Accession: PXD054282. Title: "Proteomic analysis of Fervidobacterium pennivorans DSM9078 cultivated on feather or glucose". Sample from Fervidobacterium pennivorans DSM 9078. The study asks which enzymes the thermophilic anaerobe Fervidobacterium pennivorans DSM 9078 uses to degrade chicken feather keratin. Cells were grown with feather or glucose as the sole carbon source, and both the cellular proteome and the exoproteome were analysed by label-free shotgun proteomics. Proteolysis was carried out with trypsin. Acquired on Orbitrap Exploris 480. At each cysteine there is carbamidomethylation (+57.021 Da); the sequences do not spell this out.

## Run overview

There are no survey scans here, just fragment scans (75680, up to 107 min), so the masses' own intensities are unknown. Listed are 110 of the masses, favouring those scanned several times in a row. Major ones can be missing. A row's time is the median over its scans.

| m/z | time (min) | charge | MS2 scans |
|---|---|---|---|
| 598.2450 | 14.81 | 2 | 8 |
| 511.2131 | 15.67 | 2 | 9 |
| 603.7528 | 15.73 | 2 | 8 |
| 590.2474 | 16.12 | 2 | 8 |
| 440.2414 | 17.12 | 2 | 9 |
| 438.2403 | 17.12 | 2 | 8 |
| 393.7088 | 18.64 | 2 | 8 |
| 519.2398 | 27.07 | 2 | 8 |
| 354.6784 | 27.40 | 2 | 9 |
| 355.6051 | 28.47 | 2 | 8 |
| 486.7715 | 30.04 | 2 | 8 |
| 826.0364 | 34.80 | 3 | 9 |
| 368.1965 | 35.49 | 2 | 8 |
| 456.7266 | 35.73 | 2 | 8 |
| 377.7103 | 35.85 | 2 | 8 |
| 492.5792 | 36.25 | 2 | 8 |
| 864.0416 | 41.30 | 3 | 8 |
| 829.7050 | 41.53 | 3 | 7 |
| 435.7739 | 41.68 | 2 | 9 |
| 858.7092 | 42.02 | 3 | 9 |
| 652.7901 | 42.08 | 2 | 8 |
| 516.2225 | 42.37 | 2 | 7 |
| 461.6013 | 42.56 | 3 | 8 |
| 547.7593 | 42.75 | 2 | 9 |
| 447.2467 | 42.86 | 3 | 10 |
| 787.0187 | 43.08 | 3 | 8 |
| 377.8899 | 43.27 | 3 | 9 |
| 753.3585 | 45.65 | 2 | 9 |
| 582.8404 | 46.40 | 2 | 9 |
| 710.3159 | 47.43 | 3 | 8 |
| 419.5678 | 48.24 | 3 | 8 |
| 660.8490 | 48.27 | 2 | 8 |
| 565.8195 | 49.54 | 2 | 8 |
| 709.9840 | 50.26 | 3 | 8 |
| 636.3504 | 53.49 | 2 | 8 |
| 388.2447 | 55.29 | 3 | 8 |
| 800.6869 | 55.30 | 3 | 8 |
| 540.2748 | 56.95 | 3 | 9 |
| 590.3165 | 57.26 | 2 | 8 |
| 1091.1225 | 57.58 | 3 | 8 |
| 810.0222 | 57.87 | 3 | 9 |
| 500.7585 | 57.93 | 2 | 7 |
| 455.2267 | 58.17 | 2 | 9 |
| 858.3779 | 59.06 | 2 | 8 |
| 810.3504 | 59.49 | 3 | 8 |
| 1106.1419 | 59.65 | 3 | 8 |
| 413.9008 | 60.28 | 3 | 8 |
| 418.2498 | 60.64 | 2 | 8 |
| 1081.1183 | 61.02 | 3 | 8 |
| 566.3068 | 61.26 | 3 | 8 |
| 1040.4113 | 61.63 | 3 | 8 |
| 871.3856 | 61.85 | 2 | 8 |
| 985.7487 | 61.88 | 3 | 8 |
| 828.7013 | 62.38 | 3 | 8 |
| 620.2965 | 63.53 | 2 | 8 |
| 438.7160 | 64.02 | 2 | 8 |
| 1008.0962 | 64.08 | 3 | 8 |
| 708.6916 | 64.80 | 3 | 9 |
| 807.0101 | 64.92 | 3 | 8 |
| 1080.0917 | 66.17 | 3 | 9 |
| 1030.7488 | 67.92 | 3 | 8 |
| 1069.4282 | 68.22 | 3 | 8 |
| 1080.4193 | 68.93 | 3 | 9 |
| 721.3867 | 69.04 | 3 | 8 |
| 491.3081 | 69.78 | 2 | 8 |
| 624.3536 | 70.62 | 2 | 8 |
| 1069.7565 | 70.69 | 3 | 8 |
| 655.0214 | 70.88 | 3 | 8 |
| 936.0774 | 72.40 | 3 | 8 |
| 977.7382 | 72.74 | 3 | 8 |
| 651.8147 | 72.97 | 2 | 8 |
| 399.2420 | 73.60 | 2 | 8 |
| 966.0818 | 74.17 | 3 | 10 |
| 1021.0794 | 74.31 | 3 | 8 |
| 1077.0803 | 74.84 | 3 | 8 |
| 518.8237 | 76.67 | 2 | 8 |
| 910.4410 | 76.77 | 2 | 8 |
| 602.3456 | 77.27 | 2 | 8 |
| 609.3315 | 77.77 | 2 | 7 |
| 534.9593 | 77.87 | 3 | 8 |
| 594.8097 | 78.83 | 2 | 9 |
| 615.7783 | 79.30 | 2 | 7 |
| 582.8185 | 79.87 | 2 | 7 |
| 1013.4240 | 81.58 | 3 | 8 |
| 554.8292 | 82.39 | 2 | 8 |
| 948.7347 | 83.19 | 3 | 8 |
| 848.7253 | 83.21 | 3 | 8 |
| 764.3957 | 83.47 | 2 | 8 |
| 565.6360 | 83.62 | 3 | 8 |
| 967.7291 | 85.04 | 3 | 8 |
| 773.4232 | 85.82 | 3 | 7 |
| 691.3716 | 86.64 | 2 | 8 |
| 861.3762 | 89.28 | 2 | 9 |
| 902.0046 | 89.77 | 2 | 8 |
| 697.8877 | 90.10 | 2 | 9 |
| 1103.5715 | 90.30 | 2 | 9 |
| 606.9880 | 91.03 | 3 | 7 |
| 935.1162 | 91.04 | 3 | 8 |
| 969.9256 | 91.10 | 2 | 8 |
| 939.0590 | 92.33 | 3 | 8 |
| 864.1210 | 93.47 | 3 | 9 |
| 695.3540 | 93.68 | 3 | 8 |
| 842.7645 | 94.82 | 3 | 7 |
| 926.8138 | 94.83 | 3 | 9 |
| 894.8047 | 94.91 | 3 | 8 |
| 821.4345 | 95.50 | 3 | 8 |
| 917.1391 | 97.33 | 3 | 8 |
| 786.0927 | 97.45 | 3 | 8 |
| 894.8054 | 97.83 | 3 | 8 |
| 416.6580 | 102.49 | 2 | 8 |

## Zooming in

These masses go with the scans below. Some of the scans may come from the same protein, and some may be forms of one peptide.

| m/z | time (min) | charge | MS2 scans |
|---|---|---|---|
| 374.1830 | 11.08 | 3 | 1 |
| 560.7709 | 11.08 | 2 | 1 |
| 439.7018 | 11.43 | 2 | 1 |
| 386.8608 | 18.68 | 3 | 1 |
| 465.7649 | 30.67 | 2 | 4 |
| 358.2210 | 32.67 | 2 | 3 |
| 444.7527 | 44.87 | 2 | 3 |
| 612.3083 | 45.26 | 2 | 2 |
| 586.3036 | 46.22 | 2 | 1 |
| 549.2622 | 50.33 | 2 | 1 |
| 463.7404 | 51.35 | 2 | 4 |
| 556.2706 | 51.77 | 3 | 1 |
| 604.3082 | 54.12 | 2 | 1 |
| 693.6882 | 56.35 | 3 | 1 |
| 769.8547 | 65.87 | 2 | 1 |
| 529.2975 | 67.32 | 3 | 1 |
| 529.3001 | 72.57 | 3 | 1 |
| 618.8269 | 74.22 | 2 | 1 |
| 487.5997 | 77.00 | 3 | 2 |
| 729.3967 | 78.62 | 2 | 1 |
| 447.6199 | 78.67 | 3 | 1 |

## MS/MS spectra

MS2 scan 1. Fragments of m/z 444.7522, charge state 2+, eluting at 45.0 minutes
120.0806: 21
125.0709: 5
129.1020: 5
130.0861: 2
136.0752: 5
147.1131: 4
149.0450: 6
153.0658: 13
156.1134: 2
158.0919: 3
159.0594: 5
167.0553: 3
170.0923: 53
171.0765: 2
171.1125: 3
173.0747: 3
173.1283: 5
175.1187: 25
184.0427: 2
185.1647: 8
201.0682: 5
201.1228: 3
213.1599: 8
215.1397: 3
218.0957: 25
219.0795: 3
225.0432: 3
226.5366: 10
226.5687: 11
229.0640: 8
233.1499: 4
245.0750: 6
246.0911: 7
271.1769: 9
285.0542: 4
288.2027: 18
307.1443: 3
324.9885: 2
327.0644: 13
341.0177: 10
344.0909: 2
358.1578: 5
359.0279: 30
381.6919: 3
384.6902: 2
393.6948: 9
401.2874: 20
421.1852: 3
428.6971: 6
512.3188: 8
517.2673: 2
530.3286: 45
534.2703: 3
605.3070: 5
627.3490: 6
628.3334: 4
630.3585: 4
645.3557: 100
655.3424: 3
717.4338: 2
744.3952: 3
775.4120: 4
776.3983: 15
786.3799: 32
Potential peptides:
* LGLALNCK - 90%
Protein: Aspartyl/glutamyl-tRNA(Asn/Gln) amidotransferase subunit B (gatB, H9UEJ8)
Peak identities: {"147.1131": "y1", "307.1443": "y2", "421.1852": "y3", "534.2703": "y4", "605.3070": "y5", "775.4120": "y7", "171.1125": "b2", "129.1020": "y1-H2O", "130.0861": "y1-NH3"}
Probable co-eluting peptide: NMDEILR/2 at m/z 445.72, with y1 175.1187, b2 246.0911, y2 288.2027, y3 401.2874, y4 530.3286, y5 645.3557, y6 776.3983

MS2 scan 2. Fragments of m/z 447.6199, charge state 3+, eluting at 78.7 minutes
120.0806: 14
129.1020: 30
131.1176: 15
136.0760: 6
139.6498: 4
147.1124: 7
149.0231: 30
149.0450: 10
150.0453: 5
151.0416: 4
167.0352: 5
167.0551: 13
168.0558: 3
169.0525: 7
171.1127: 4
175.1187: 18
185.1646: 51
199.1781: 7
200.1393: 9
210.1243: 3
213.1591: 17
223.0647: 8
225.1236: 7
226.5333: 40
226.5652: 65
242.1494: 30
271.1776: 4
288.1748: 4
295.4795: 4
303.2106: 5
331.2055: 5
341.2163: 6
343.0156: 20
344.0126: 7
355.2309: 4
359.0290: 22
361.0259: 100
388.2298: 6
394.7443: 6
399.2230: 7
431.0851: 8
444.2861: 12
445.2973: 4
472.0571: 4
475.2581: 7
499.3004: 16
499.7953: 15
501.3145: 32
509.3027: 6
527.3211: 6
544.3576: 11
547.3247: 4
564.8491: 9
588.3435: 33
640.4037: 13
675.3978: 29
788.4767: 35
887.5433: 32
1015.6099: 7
Potential peptides:
* VLLQVLMQLKR - 99%
Protein: Oligopeptide/dipeptide ABC transporter, ATP-binding protein (Ferpe_0406, H9UAK3)
Peak identities: {"175.1187": "y1", "303.2106": "y2", "544.3576": "y4", "675.3978": "y5", "788.4767": "y6", "394.7443": "y6++", "887.5433": "y7", "444.2861": "y7++", "1015.6099": "y8", "564.8491": "y9++", "213.1591": "b2", "200.1393": "y3-NH3++", "527.3211": "y4-NH3", "499.7953": "y8-NH3++", "185.1646": "a2", "341.2163": "int. LQV", "355.2309": "int. LLQ"}

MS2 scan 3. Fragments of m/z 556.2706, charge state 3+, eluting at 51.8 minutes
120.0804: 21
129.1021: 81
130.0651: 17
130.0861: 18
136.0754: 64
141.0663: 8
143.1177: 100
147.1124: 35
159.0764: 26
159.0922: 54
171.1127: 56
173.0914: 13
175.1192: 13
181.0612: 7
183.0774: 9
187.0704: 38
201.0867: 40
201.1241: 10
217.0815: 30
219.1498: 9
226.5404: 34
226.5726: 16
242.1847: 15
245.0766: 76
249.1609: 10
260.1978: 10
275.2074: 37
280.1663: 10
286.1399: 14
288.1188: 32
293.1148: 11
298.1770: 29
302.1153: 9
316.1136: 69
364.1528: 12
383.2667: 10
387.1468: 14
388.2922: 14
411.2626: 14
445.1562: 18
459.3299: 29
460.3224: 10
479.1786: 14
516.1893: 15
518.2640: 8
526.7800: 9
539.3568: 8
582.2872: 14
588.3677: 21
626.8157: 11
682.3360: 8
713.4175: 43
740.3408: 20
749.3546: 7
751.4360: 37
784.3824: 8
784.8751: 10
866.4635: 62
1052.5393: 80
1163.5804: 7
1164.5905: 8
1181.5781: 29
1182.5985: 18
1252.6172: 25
Potential peptides:
* VADEAEWDYEALKK - 99%
Protein: Ribonuclease R (rnr, H9UB40)
Peak identities: {"147.1124": "y1", "275.2074": "y2", "388.2922": "y3", "459.3299": "y4", "588.3677": "y5", "751.4360": "y6", "866.4635": "y7", "1052.5393": "y8", "526.7800": "y8++", "1181.5781": "y9", "1252.6172": "y10", "626.8157": "y10++", "171.1127": "b2", "286.1399": "b3", "129.1021": "y1-H2O", "130.0861": "y1-NH3", "518.2640": "y8-NH3++", "1163.5804": "y9-H2O", "582.2872": "y9-H2O++", "682.3360": "y11-H2O++", "740.3408": "y12-NH3++", "143.1177": "a2", "159.0764": "int. AD-CO", "173.0914": "int. EA-CO", "183.0774": "int. EA-H2O", "187.0704": "int. AD", "201.0867": "int. EA", "217.0815": "int. DE-CO", "242.1847": "int. LK", "245.0766": "int. DE", "293.1148": "int. YE", "302.1153": "int. WD", "316.1136": "int. ADE", "364.1528": "int. YEA", "445.1562": "int. DEAE", "479.1786": "int. DYEA", "136.0754": "imm(Y)", "159.0922": "imm(W)", "1164.5905": "y9-H2O isotope"}

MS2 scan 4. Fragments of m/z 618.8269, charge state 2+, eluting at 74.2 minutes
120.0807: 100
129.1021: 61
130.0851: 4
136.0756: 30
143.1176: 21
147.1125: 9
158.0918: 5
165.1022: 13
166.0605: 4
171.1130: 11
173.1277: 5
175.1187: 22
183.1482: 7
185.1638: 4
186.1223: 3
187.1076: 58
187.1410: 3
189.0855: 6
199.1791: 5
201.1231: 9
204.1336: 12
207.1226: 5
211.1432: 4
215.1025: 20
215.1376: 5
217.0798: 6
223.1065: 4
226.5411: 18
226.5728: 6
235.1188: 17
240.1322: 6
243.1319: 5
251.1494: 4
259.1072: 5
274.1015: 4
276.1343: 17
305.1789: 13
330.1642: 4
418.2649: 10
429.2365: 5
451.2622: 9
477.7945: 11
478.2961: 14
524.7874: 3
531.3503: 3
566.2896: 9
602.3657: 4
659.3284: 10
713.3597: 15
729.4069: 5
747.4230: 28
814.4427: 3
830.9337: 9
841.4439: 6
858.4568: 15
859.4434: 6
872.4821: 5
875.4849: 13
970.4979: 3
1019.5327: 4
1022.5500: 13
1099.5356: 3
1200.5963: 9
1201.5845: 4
Potential peptides:
* DVFQESLLTGK - 99%
Protein: Aspartyl/glutamyl-tRNA(Asn/Gln) amidotransferase subunit B (gatB, H9UEJ8)
Peak identities: {"147.1125": "y1", "204.1336": "y2", "305.1789": "y3", "418.2649": "y4", "531.3503": "y5", "747.4230": "y7", "875.4849": "y8", "1022.5500": "y9", "215.1025": "b2", "129.1021": "y1-H2O", "130.0851": "y1-NH3", "186.1223": "y2-H2O", "729.4069": "y7-H2O", "858.4568": "y8-NH3", "429.2365": "y8-H2O++", "187.1076": "a2", "173.1277": "int. SL-CO", "189.0855": "int. ES-CO", "201.1231": "int. SL", "215.1376": "int. LT", "217.0798": "int. ES", "276.1343": "int. FQ", "330.1642": "int. ESL", "120.0807": "imm(F)"}

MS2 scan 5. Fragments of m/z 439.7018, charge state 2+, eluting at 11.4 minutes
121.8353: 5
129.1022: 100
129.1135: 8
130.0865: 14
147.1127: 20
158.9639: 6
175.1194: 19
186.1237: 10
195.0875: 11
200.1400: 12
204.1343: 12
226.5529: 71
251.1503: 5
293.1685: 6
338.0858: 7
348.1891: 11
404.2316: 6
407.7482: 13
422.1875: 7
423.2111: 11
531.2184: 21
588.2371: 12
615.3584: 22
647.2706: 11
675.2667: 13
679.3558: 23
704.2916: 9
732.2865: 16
Potential peptides:
* RGDSDGSGK - 98%
Protein: Ribonuclease R (rnr, H9UB40)
Peak identities: {"147.1127": "y1", "204.1343": "y2", "348.1891": "y4", "531.2184": "b5", "588.2371": "b6", "675.2667": "b7", "732.2865": "b8", "129.1022": "y1-H2O", "130.0865": "y1-NH3", "186.1237": "y2-H2O", "647.2706": "y7-H2O", "704.2916": "y8-H2O", "129.1135": "a1"}

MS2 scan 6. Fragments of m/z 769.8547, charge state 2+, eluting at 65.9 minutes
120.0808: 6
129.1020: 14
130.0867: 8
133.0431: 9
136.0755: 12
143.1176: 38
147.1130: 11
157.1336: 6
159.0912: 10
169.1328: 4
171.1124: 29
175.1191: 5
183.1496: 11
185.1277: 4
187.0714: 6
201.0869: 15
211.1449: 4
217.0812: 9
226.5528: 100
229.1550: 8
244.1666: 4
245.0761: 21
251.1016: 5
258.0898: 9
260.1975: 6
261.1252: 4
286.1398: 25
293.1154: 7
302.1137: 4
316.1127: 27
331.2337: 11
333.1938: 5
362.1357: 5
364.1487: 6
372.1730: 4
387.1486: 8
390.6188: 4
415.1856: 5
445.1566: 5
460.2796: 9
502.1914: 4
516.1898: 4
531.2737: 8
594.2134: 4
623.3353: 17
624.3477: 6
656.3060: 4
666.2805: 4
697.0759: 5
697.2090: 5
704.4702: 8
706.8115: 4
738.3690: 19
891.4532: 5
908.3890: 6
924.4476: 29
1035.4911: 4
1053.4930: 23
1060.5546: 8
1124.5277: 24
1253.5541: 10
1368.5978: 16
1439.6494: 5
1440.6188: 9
Compared with scan 3, this peptide measures about 128.10 Da lighter. The peaks in common include scan 3's b2, b3 and y1. Shifted by that mass: scan 3's y3 to 260.1975 (y2 here), y4 to 331.2337 (y3 here), y5 to 460.2796 (y4 here), y6 to 623.3353 (y5 here), y7 to 738.3690 (y6 here).
Potential peptides:
* VADEAEWDYEALK - 99%
Protein: Ribonuclease R (rnr, H9UB40)
Peak identities: {"147.1130": "y1", "260.1975": "y2", "331.2337": "y3", "460.2796": "y4", "623.3353": "y5", "738.3690": "y6", "924.4476": "y7", "1053.4930": "y8", "1124.5277": "y9", "1253.5541": "y10", "1368.5978": "y11", "1439.6494": "y12", "171.1124": "b2", "286.1398": "b3", "415.1856": "b4", "129.1020": "y1-H2O", "130.0867": "y1-NH3", "1035.4911": "y8-H2O", "143.1176": "a2", "157.1336": "int. AL-CO", "185.1277": "int. AL", "187.0714": "int. AD", "201.0869": "int. EA", "217.0812": "int. DE-CO", "245.0761": "int. DE", "293.1154": "int. YE", "302.1137": "int. WD", "316.1127": "int. ADE", "364.1487": "int. YEA", "387.1486": "int. ADEA", "445.1566": "int. DEAE", "502.1914": "int. AEWD", "136.0755": "imm(Y)", "159.0912": "imm(W)"}

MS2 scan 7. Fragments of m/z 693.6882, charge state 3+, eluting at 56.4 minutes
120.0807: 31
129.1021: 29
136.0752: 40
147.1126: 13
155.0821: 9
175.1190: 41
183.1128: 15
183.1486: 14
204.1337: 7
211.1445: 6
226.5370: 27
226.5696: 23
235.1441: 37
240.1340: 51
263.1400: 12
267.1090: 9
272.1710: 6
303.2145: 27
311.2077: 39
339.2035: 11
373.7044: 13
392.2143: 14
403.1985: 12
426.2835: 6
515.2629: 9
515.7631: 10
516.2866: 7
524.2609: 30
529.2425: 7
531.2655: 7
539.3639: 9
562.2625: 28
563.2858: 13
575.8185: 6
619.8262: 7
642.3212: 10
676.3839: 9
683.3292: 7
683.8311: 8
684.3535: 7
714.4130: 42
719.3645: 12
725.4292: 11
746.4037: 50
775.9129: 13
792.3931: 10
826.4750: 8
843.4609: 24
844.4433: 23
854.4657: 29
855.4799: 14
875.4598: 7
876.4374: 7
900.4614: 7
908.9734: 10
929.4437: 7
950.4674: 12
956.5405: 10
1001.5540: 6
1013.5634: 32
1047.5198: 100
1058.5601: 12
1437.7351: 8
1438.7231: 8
Potential peptides:
* YVEHLAESHGIEPSELLR - 99%
Protein: Oligopeptide/dipeptide ABC transporter, ATP-binding protein (Ferpe_0406, H9UAK3)
Peak identities: {"175.1190": "y1", "714.4130": "y6", "843.4609": "y7", "956.5405": "y8", "1013.5634": "y9", "575.8185": "y10++", "1437.7351": "y13", "719.3645": "y13++", "775.9129": "y14++", "844.4433": "y15++", "908.9734": "y16++", "263.1400": "b2", "529.2425": "b4", "642.3212": "b5", "929.4437": "b8", "562.2625": "b10++", "683.3292": "b12++", "900.4614": "y16-NH3++", "235.1441": "a2", "136.0752": "imm(Y)", "683.8311": "b12++ isotope"}

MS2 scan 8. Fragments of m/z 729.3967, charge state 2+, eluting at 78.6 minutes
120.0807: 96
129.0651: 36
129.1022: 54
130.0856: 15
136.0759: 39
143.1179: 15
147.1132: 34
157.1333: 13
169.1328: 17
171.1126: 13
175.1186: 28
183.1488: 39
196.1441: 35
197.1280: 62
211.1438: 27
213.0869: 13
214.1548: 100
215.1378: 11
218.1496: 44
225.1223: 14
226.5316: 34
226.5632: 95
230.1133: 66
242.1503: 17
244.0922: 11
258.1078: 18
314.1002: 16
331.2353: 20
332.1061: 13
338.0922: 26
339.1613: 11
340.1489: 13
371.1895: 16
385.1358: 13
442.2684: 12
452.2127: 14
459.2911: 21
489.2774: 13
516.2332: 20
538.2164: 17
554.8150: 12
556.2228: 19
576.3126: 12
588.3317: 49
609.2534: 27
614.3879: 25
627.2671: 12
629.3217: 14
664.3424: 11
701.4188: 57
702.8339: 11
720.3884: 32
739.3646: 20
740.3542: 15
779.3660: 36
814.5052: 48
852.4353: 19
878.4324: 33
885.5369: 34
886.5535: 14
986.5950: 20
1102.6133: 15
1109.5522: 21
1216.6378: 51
Potential peptides:
* QIDDTALIEQIAK - 99%
Protein: Aspartyl/glutamyl-tRNA(Asn/Gln) amidotransferase subunit B (gatB, H9UEJ8)
Peak identities: {"147.1132": "y1", "218.1496": "y2", "331.2353": "y3", "459.2911": "y4", "588.3317": "y5", "701.4188": "y6", "814.5052": "y7", "885.5369": "y8", "986.5950": "y9", "1216.6378": "y11", "242.1503": "b2", "129.1022": "y1-H2O", "130.0856": "y1-NH3", "442.2684": "y4-NH3", "225.1223": "b2-NH3", "339.1613": "b3-H2O", "340.1489": "b3-NH3", "556.2228": "b5-NH3", "627.2671": "b6-NH3", "739.3646": "b7-H2O", "740.3542": "b7-NH3", "852.4353": "b8-H2O", "1109.5522": "b10-H2O", "214.1548": "a2", "720.3884": "precursor-H2O++", "314.1002": "int. DDT-H2O", "332.1061": "int. DDT", "371.1895": "int. IEQ"}

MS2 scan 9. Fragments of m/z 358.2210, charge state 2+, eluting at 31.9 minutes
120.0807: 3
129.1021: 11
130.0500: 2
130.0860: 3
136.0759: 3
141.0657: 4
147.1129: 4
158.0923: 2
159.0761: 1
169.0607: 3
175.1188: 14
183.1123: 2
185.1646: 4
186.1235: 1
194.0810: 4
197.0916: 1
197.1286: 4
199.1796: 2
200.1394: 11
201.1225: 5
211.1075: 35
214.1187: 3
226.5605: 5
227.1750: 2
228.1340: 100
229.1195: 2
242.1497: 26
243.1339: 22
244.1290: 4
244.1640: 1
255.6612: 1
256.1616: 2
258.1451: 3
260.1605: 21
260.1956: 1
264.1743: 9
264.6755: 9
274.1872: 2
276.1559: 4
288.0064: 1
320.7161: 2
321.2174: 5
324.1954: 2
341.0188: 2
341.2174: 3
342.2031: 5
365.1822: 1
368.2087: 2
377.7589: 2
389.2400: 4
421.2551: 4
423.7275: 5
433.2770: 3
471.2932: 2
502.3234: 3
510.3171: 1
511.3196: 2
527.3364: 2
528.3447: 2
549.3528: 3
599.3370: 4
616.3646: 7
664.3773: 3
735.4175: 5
Potential peptides: none found

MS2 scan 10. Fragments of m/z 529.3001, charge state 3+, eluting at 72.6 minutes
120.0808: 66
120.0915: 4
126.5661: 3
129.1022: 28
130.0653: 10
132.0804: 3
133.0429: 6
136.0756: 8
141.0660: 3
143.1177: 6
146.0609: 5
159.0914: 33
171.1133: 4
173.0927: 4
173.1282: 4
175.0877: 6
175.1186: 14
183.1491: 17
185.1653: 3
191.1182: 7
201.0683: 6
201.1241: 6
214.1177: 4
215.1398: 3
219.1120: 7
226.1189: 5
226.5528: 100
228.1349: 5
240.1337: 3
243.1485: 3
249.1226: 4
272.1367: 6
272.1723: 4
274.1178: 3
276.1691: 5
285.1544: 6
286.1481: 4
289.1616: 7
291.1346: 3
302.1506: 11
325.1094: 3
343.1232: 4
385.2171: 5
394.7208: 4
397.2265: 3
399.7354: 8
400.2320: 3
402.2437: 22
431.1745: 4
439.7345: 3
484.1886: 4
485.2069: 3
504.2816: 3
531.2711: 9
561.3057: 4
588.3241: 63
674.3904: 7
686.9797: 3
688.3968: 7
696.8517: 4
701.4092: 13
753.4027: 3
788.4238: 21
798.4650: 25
Potential peptides:
* FKEVGLNPLWLNR - 99%
Protein: Oligopeptide/dipeptide ABC transporter, ATP-binding protein (Ferpe_0406, H9UAK3)
Peak identities: {"175.1186": "y1", "289.1616": "y2", "402.2437": "y3", "588.3241": "y4", "701.4092": "y5", "798.4650": "y6", "399.7354": "y6++", "276.1691": "b2", "504.2816": "b4", "561.3057": "b5", "674.3904": "b6", "788.4238": "b7", "394.7208": "b7++", "272.1367": "y2-NH3", "385.2171": "y3-NH3", "286.1481": "y4-NH3++", "143.1177": "int. GL-CO", "171.1133": "int. GL", "228.1349": "int. LN", "285.1544": "int. GLN", "397.2265": "int. PLW", "120.0808": "imm(F)", "159.0914": "imm(W)"}

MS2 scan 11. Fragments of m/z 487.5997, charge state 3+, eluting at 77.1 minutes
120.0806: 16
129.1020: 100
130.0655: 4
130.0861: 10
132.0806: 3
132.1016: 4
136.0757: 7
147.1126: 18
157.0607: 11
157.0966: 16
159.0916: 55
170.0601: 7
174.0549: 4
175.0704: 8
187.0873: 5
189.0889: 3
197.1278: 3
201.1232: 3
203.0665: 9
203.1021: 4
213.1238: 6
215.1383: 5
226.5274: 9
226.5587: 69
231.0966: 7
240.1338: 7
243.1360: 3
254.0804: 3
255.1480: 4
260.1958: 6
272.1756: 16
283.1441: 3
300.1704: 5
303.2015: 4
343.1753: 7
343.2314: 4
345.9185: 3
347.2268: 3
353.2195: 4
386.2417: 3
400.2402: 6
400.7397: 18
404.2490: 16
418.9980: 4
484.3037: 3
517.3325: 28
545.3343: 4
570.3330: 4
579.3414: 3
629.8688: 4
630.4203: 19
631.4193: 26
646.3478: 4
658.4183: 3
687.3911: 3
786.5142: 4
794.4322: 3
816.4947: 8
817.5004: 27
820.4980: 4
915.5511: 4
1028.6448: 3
Potential peptides:
* SDTEIEKLLEGVK - 90%
Protein: Ribonuclease R (rnr, H9UB40)
Peak identities: {"147.1126": "y1", "303.2015": "y3", "545.3343": "y5", "658.4183": "y6", "786.5142": "y7", "915.5511": "y8", "1028.6448": "y9", "579.3414": "y10++", "629.8688": "y11++", "687.3911": "y12++", "203.0665": "b2", "129.1020": "y1-H2O", "130.0861": "y1-NH3", "570.3330": "y10-H2O++", "175.0704": "a2"}

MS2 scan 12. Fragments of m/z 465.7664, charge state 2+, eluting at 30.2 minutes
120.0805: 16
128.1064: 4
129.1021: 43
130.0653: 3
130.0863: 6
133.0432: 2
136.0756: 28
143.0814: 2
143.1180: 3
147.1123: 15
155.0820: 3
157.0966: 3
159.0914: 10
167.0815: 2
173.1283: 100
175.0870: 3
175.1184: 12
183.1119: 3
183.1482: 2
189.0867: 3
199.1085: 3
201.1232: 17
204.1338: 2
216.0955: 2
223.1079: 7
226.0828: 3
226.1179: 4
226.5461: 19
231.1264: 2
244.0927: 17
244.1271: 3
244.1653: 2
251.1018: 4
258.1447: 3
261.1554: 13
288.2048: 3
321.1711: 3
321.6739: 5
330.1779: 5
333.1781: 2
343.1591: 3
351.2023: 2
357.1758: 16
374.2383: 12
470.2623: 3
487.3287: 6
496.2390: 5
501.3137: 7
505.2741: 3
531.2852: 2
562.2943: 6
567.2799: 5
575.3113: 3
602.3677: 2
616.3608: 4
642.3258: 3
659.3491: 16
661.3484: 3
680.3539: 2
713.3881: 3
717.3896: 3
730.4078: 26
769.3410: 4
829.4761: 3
Potential peptides:
* TVNEILNK - 99%
Protein: Aspartyl/glutamyl-tRNA(Asn/Gln) amidotransferase subunit B (gatB, H9UEJ8)
Peak identities: {"147.1123": "y1", "261.1554": "y2", "374.2383": "y3", "244.1653": "y4++", "616.3608": "y5", "730.4078": "y6", "829.4761": "y7", "201.1232": "b2", "129.1021": "y1-H2O", "130.0863": "y1-NH3", "244.1271": "y2-NH3", "713.3881": "y6-NH3", "183.1119": "b2-H2O", "173.1283": "a2", "216.0955": "int. NE-CO", "226.0828": "int. NE-H2O", "244.0927": "int. NE", "343.1591": "int. VNE", "357.1758": "int. NEI", "470.2623": "int. NEIL"}

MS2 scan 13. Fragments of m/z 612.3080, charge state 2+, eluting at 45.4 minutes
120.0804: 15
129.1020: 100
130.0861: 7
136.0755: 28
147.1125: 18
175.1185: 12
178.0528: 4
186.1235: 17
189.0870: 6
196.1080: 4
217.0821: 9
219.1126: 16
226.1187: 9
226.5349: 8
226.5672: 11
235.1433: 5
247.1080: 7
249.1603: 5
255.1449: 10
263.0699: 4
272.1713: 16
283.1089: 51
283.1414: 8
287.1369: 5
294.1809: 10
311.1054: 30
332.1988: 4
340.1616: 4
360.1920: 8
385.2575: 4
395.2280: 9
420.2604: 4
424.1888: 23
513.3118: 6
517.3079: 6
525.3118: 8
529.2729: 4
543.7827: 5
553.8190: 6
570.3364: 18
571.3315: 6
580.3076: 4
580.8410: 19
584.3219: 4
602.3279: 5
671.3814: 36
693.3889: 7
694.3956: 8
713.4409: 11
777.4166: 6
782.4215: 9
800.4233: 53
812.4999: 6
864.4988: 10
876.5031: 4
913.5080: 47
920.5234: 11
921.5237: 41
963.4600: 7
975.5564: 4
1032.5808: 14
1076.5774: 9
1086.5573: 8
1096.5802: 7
Potential peptides:
* M[Oxidation]YLETGGAIPR - 99%
Protein: Ribonuclease R (rnr, H9UB40)
Peak identities: {"175.1185": "y1", "272.1713": "y2", "385.2575": "y3", "513.3118": "y5", "570.3364": "y6", "671.3814": "y7", "800.4233": "y8", "913.5080": "y9", "1076.5774": "y10", "311.1054": "b2", "424.1888": "b3", "255.1449": "y2-NH3", "247.1080": "b2-CH4SO", "360.1920": "b3-CH4SO", "283.1089": "a2", "580.3076": "precursor-CH4SO++", "287.1369": "int. TGGA", "136.0755": "imm(Y)"}

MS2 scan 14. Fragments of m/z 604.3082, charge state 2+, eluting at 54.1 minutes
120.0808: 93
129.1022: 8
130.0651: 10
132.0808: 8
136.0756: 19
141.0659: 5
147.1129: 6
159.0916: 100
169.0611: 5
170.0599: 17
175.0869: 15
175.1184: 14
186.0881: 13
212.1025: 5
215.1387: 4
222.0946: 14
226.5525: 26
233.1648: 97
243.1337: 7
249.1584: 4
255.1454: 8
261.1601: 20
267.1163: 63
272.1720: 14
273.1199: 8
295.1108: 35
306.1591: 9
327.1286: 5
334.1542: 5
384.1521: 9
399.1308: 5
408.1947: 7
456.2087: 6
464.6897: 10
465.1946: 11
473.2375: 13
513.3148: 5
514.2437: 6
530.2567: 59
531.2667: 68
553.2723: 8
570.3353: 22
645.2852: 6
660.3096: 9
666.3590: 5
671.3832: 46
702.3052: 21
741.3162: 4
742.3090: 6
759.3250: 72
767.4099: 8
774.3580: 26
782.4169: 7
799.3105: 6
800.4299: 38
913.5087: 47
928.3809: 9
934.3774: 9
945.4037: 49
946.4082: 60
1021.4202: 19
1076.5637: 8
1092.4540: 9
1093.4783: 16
Against scan 13, the neutral mass is about 16.00 Da lighter. Recurring here: scan 13's y1, y2, y5, y6, y7, y8, y9 and y10. Shifted by that mass: scan 13's b2 to 295.1108, b3 to 408.1947.
Potential peptides:
* MYLETGGAIPR - 99%
Protein: Ribonuclease R (rnr, H9UB40)
Peak identities: {"175.1184": "y1", "272.1720": "y2", "513.3148": "y5", "570.3353": "y6", "671.3832": "y7", "800.4299": "y8", "913.5087": "y9", "1076.5637": "y10", "295.1108": "b2", "408.1947": "b3", "255.1454": "y2-NH3", "782.4169": "y8-H2O", "267.1163": "a2", "186.0881": "int. GGA", "136.0756": "imm(Y)"}

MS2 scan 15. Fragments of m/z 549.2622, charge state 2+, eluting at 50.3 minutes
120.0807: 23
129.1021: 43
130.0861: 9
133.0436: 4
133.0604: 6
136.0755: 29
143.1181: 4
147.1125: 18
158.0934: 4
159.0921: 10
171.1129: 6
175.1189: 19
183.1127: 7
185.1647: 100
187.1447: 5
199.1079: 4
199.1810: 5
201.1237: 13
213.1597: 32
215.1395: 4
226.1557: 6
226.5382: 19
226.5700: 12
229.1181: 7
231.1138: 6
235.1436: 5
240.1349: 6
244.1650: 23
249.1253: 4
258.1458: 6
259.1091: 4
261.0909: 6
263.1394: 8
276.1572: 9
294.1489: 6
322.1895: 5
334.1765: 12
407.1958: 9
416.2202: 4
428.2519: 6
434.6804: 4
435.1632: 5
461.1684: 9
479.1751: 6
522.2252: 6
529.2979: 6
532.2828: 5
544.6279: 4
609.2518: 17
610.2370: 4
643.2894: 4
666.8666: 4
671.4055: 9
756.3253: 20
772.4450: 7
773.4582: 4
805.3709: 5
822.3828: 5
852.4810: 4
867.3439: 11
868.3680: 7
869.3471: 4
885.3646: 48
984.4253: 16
Potential peptides:
* IVEFSDMEK - 99%
Protein: Oligopeptide/dipeptide ABC transporter, ATP-binding protein (Ferpe_0406, H9UAK3)
Peak identities: {"147.1125": "y1", "276.1572": "y2", "407.1958": "y3", "522.2252": "y4", "609.2518": "y5", "756.3253": "y6", "885.3646": "y7", "984.4253": "y8", "213.1597": "b2", "822.3828": "b7", "129.1021": "y1-H2O", "130.0861": "y1-NH3", "258.1458": "y2-H2O", "867.3439": "y7-H2O", "434.6804": "y7-NH3++", "185.1647": "a2", "201.1237": "int. VE-CO", "229.1181": "int. VE", "261.0909": "int. ME", "479.1751": "int. EFSD", "120.0807": "imm(F)"}

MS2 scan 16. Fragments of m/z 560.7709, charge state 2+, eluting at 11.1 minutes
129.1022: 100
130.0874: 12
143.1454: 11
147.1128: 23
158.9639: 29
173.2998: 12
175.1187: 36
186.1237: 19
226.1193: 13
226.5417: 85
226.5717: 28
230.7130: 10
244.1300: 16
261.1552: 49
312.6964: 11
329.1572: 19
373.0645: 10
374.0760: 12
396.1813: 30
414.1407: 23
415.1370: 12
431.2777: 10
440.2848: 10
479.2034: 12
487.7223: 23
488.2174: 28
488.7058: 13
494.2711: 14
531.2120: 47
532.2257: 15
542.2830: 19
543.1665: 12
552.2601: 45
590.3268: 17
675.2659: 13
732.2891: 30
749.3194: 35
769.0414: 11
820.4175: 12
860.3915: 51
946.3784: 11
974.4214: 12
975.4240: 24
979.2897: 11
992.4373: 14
Relative to scan 5, the neutral mass is about 242.14 Da heavier. Recurring here: scan 5's b5, b7, b8 and y1. Moved by the same mass: scan 5's y4 to 590.3268 (y6 here).
Potential peptides:
* RGDSDGSGKNK - 99%
Protein: Ribonuclease R (rnr, H9UB40)
Peak identities: {"147.1128": "y1", "261.1552": "y2", "590.3268": "y6", "329.1572": "b3", "531.2120": "b5", "675.2659": "b7", "732.2891": "b8", "860.3915": "b9", "974.4214": "b10", "487.7223": "b10++", "129.1022": "y1-H2O", "130.0874": "y1-NH3", "244.1300": "y2-NH3", "479.2034": "b10-NH3++", "552.2601": "precursor-NH3++"}

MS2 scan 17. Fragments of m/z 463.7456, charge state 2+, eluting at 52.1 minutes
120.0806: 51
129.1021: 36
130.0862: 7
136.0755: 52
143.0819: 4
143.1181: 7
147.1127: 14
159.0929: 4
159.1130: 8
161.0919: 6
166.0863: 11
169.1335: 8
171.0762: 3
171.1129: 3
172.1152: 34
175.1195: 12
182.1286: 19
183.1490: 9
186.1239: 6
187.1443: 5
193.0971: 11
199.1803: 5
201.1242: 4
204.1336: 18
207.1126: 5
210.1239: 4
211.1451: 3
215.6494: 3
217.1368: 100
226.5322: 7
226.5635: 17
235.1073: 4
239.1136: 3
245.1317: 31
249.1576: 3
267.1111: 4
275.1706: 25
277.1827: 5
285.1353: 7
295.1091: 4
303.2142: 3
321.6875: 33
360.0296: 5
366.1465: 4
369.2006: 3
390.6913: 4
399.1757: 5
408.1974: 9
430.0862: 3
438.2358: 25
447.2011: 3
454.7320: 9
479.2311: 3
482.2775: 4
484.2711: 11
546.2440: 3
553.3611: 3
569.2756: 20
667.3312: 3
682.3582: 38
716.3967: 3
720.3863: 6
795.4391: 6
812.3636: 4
Potential peptides:
* MIIMYAGK - 99%
Protein: Oligopeptide/dipeptide ABC transporter, ATP-binding protein (Ferpe_0406, H9UAK3)
Peak identities: {"147.1127": "y1", "204.1336": "y2", "275.1706": "y3", "438.2358": "y4", "569.2756": "y5", "682.3582": "y6", "795.4391": "y7", "245.1317": "b2", "129.1021": "y1-H2O", "130.0862": "y1-NH3", "186.1239": "y2-H2O", "217.1368": "a2", "207.1126": "int. YA-CO", "235.1073": "int. YA", "295.1091": "int. MY", "366.1465": "int. MYA", "408.1974": "int. IMY", "479.2311": "int. IMYA", "136.0755": "imm(Y)"}

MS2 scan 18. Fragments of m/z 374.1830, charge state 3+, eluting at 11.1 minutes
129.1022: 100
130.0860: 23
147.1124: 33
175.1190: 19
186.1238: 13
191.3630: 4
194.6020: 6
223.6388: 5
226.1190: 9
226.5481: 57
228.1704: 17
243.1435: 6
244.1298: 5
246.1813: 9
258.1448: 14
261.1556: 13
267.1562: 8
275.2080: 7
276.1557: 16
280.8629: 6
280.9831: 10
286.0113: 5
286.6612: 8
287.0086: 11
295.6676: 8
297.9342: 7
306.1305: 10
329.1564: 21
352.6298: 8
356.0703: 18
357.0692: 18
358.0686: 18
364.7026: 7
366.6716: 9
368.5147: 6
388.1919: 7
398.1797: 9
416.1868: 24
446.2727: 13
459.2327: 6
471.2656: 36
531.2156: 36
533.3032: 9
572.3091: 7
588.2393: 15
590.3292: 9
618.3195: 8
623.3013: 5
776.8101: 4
The same neutral mass as scan 16, at another charge and at about the same time. Shared peaks include scan 16's b3, b5, y1, y2 and y6.
Potential peptides:
* RGDSDGSGKNK - 99%
Protein: Ribonuclease R (rnr, H9UB40)
Peak identities: {"147.1124": "y1", "261.1556": "y2", "446.2727": "y4", "223.6388": "y4++", "533.3032": "y5", "267.1562": "y5++", "590.3292": "y6", "295.6676": "y6++", "329.1564": "b3", "416.1868": "b4", "531.2156": "b5", "588.2393": "b6", "129.1022": "y1-H2O", "130.0860": "y1-NH3", "243.1435": "y2-H2O", "244.1298": "y2-NH3", "572.3091": "y6-H2O", "286.6612": "y6-H2O++", "398.1797": "b4-H2O", "388.1919": "a4"}

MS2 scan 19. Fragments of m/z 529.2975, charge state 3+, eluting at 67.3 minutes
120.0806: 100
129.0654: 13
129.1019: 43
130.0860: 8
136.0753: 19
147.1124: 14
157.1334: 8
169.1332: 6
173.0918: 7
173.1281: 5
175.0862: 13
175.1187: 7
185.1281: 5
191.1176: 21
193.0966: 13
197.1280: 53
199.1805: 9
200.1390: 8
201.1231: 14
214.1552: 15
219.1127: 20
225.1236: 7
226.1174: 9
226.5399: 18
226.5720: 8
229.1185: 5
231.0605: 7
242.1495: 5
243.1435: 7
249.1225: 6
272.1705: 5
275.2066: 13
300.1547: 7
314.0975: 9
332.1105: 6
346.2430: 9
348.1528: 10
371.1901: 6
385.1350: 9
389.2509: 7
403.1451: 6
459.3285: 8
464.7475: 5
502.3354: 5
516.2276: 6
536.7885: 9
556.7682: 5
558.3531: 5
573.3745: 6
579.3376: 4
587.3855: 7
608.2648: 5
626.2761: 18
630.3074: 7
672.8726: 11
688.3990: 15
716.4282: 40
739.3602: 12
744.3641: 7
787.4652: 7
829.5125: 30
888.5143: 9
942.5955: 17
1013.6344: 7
Relative to scan 8, the neutral mass is about 128.09 Da heavier. The peaks in common include scan 8's b2 and y1. Moved by the same mass: scan 8's y2 to 346.2430 (y3 here), y3 to 459.3285 (y4 here), y4 to 587.3855 (y5 here), y5 to 716.4282 (y6 here), y6 to 829.5125 (y7 here).
Potential peptides:
* QIDDTALIEQIAKK - 99%
Protein: Aspartyl/glutamyl-tRNA(Asn/Gln) amidotransferase subunit B (gatB, H9UEJ8)
Peak identities: {"147.1124": "y1", "275.2066": "y2", "346.2430": "y3", "459.3285": "y4", "587.3855": "y5", "716.4282": "y6", "829.5125": "y7", "942.5955": "y8", "1013.6344": "y9", "672.8726": "y12++", "242.1495": "b2", "129.1019": "y1-H2O", "130.0860": "y1-NH3", "225.1236": "b2-NH3", "626.2761": "b6-H2O", "739.3602": "b7-H2O", "214.1552": "a2", "314.0975": "int. DDT-H2O", "332.1105": "int. DDT", "371.1901": "int. IEQ", "403.1451": "int. DDTA"}

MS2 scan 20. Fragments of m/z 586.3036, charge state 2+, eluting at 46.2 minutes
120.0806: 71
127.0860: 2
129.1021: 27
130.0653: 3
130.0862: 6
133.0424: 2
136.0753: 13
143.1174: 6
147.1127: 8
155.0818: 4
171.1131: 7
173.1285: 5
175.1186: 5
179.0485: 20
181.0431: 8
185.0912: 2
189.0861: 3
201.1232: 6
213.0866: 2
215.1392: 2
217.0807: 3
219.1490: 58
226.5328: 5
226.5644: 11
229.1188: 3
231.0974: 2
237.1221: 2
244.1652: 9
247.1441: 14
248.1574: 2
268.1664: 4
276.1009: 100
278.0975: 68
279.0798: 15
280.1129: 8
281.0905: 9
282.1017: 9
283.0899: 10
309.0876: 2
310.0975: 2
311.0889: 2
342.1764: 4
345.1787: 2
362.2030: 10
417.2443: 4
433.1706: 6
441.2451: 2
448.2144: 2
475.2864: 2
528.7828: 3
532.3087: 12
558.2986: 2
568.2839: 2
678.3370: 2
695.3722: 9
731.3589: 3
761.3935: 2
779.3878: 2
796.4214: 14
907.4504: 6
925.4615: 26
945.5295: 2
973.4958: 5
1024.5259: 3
Potential peptides:
* FVETYGLNTK - 99%
Protein: Aspartyl/glutamyl-tRNA(Asn/Gln) amidotransferase subunit B (gatB, H9UEJ8)
Peak identities: {"147.1127": "y1", "248.1574": "y2", "362.2030": "y3", "475.2864": "y4", "532.3087": "y5", "695.3722": "y6", "796.4214": "y7", "925.4615": "y8", "1024.5259": "y9", "247.1441": "b2", "129.1021": "y1-H2O", "130.0862": "y1-NH3", "345.1787": "y3-NH3", "779.3878": "y7-NH3", "907.4504": "y8-H2O", "219.1490": "a2", "120.0806": "imm(F)", "136.0753": "imm(Y)"}

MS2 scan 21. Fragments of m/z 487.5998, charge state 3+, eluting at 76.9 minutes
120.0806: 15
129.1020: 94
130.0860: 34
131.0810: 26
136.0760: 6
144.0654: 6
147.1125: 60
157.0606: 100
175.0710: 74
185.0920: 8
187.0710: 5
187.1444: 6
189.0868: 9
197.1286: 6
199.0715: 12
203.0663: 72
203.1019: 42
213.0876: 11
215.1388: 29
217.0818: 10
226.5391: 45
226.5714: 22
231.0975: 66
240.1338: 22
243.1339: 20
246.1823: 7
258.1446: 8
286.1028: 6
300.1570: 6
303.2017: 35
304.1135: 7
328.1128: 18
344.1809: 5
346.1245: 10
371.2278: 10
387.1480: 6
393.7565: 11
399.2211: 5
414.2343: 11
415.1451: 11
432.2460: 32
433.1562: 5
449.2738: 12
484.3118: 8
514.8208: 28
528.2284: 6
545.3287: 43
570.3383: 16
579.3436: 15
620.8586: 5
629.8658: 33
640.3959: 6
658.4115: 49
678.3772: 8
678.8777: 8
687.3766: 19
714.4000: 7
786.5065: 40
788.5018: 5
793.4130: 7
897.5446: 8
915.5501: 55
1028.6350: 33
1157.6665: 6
Same precursor as scan 11 and at about the same time. Shared peaks include that scan's y5, y6, y7, y8, y9, y10++, y11++ and y12++.
Potential peptides:
* SDTEIEKLLEGVK - 99%
Protein: Ribonuclease R (rnr, H9UB40)
Peak identities: {"147.1125": "y1", "246.1823": "y2", "303.2017": "y3", "432.2460": "y4", "545.3287": "y5", "658.4115": "y6", "786.5065": "y7", "393.7565": "y7++", "915.5501": "y8", "1028.6350": "y9", "514.8208": "y9++", "1157.6665": "y10", "579.3436": "y10++", "629.8658": "y11++", "687.3766": "y12++", "203.0663": "b2", "304.1135": "b3", "433.1562": "b4", "129.1020": "y1-H2O", "130.0860": "y1-NH3", "414.2343": "y4-H2O", "640.3959": "y6-H2O", "897.5446": "y8-H2O", "449.2738": "y8-H2O++", "570.3383": "y10-H2O++", "620.8586": "y11-H2O++", "678.3772": "y12-H2O++", "286.1028": "b3-H2O", "415.1451": "b4-H2O", "528.2284": "b5-H2O", "175.0710": "a2", "187.0710": "int. EG", "189.0868": "int. DT-CO", "199.0715": "int. DT-H2O", "203.1019": "int. TE-CO", "213.0876": "int. TE-H2O", "215.1388": "int. EI-CO", "217.0818": "int. DT", "231.0975": "int. TE", "240.1338": "int. EK-H2O", "243.1339": "int. EI", "258.1446": "int. EK", "300.1570": "int. LEG", "328.1128": "int. DTE-H2O", "344.1809": "int. TEI", "346.1245": "int. DTE", "371.2278": "int. IEK", "399.2211": "int. LEGV", "484.3118": "int. IEKL", "678.8777": "y12-H2O++ isotope"}

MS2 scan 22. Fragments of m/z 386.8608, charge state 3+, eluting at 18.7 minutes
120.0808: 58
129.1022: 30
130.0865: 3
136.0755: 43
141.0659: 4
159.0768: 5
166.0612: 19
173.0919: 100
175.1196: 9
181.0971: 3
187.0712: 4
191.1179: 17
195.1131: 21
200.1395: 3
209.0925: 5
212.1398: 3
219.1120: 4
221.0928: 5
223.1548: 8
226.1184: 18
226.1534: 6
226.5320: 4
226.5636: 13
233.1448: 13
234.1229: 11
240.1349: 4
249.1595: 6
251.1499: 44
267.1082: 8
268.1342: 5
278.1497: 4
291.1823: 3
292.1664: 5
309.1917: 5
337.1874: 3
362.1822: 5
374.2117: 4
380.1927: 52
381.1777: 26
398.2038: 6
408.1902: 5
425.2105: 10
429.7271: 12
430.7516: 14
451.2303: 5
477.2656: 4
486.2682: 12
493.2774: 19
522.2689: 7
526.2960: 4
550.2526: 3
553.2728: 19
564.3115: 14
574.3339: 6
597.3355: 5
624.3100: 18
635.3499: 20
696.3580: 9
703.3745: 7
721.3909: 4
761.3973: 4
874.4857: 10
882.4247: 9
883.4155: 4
Potential peptides:
* LYGEYEKEK - 90%
Protein: Aspartyl/glutamyl-tRNA(Asn/Gln) amidotransferase subunit B (gatB, H9UEJ8)
Peak identities: {"696.3580": "y5", "882.4247": "y7", "883.4155": "b7", "129.1022": "y1-H2O", "130.0865": "y1-NH3", "249.1595": "a2", "381.1777": "precursor-NH3+++", "136.0755": "imm(Y)"}

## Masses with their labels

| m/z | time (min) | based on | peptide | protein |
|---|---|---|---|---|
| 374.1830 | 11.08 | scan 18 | RGDSDGSGKNK | rnr |
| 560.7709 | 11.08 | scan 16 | RGDSDGSGKNK | rnr |
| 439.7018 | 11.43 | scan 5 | RGDSDGSGK | rnr |
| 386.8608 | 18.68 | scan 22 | LYGEYEKEK | gatB |
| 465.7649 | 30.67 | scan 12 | TVNEILNK | gatB |
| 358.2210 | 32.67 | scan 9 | unknown | - |
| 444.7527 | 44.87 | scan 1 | LGLALNCK | gatB |
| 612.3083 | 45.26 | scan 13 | M[Oxidation]YLETGGAIPR | rnr |
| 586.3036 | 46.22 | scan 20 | FVETYGLNTK | gatB |
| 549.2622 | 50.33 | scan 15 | IVEFSDMEK | Oligopeptide/dipeptide ABC transporter, ATP-binding protein (H9UAK3) |
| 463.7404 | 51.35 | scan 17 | MIIMYAGK | Oligopeptide/dipeptide ABC transporter, ATP-binding protein (H9UAK3) |
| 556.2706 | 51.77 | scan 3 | VADEAEWDYEALKK | rnr |
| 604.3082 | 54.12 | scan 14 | MYLETGGAIPR | rnr |
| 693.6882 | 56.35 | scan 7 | YVEHLAESHGIEPSELLR | Oligopeptide/dipeptide ABC transporter, ATP-binding protein (H9UAK3) |
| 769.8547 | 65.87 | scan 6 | VADEAEWDYEALK | rnr |
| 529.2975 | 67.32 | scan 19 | QIDDTALIEQIAKK | gatB |
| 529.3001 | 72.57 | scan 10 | FKEVGLNPLWLNR | Oligopeptide/dipeptide ABC transporter, ATP-binding protein (H9UAK3) |
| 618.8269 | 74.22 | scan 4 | DVFQESLLTGK | gatB |
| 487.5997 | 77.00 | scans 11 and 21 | SDTEIEKLLEGVK | rnr |
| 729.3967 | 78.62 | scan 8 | QIDDTALIEQIAK | gatB |
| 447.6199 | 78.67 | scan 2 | VLLQVLMQLKR | Oligopeptide/dipeptide ABC transporter, ATP-binding protein (H9UAK3) |

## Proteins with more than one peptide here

- Scans 1, 4, 8, 12, 19, 20 and 22: 7 peptides of Aspartyl/glutamyl-tRNA(Asn/Gln) amidotransferase subunit B (gatB, H9UEJ8). These scans cover residues 67-74, 310-319, 358-366, 393-403, 416-429 and 468-475 of its 479 residues.
- Scans 2, 7, 10, 15 and 17: 5 peptides of Oligopeptide/dipeptide ABC transporter, ATP-binding protein (Ferpe_0406, H9UAK3). These scans cover residues 118-135, 141-153, 195-205 and 229-245 of its 331 residues.
- Scans 3, 5, 6, 11, 13, 14, 16, 18 and 21: 6 peptides of Ribonuclease R (rnr, H9UB40). These scans cover residues 566-576, 599-612, 722-734 and 746-756 of its 766 residues.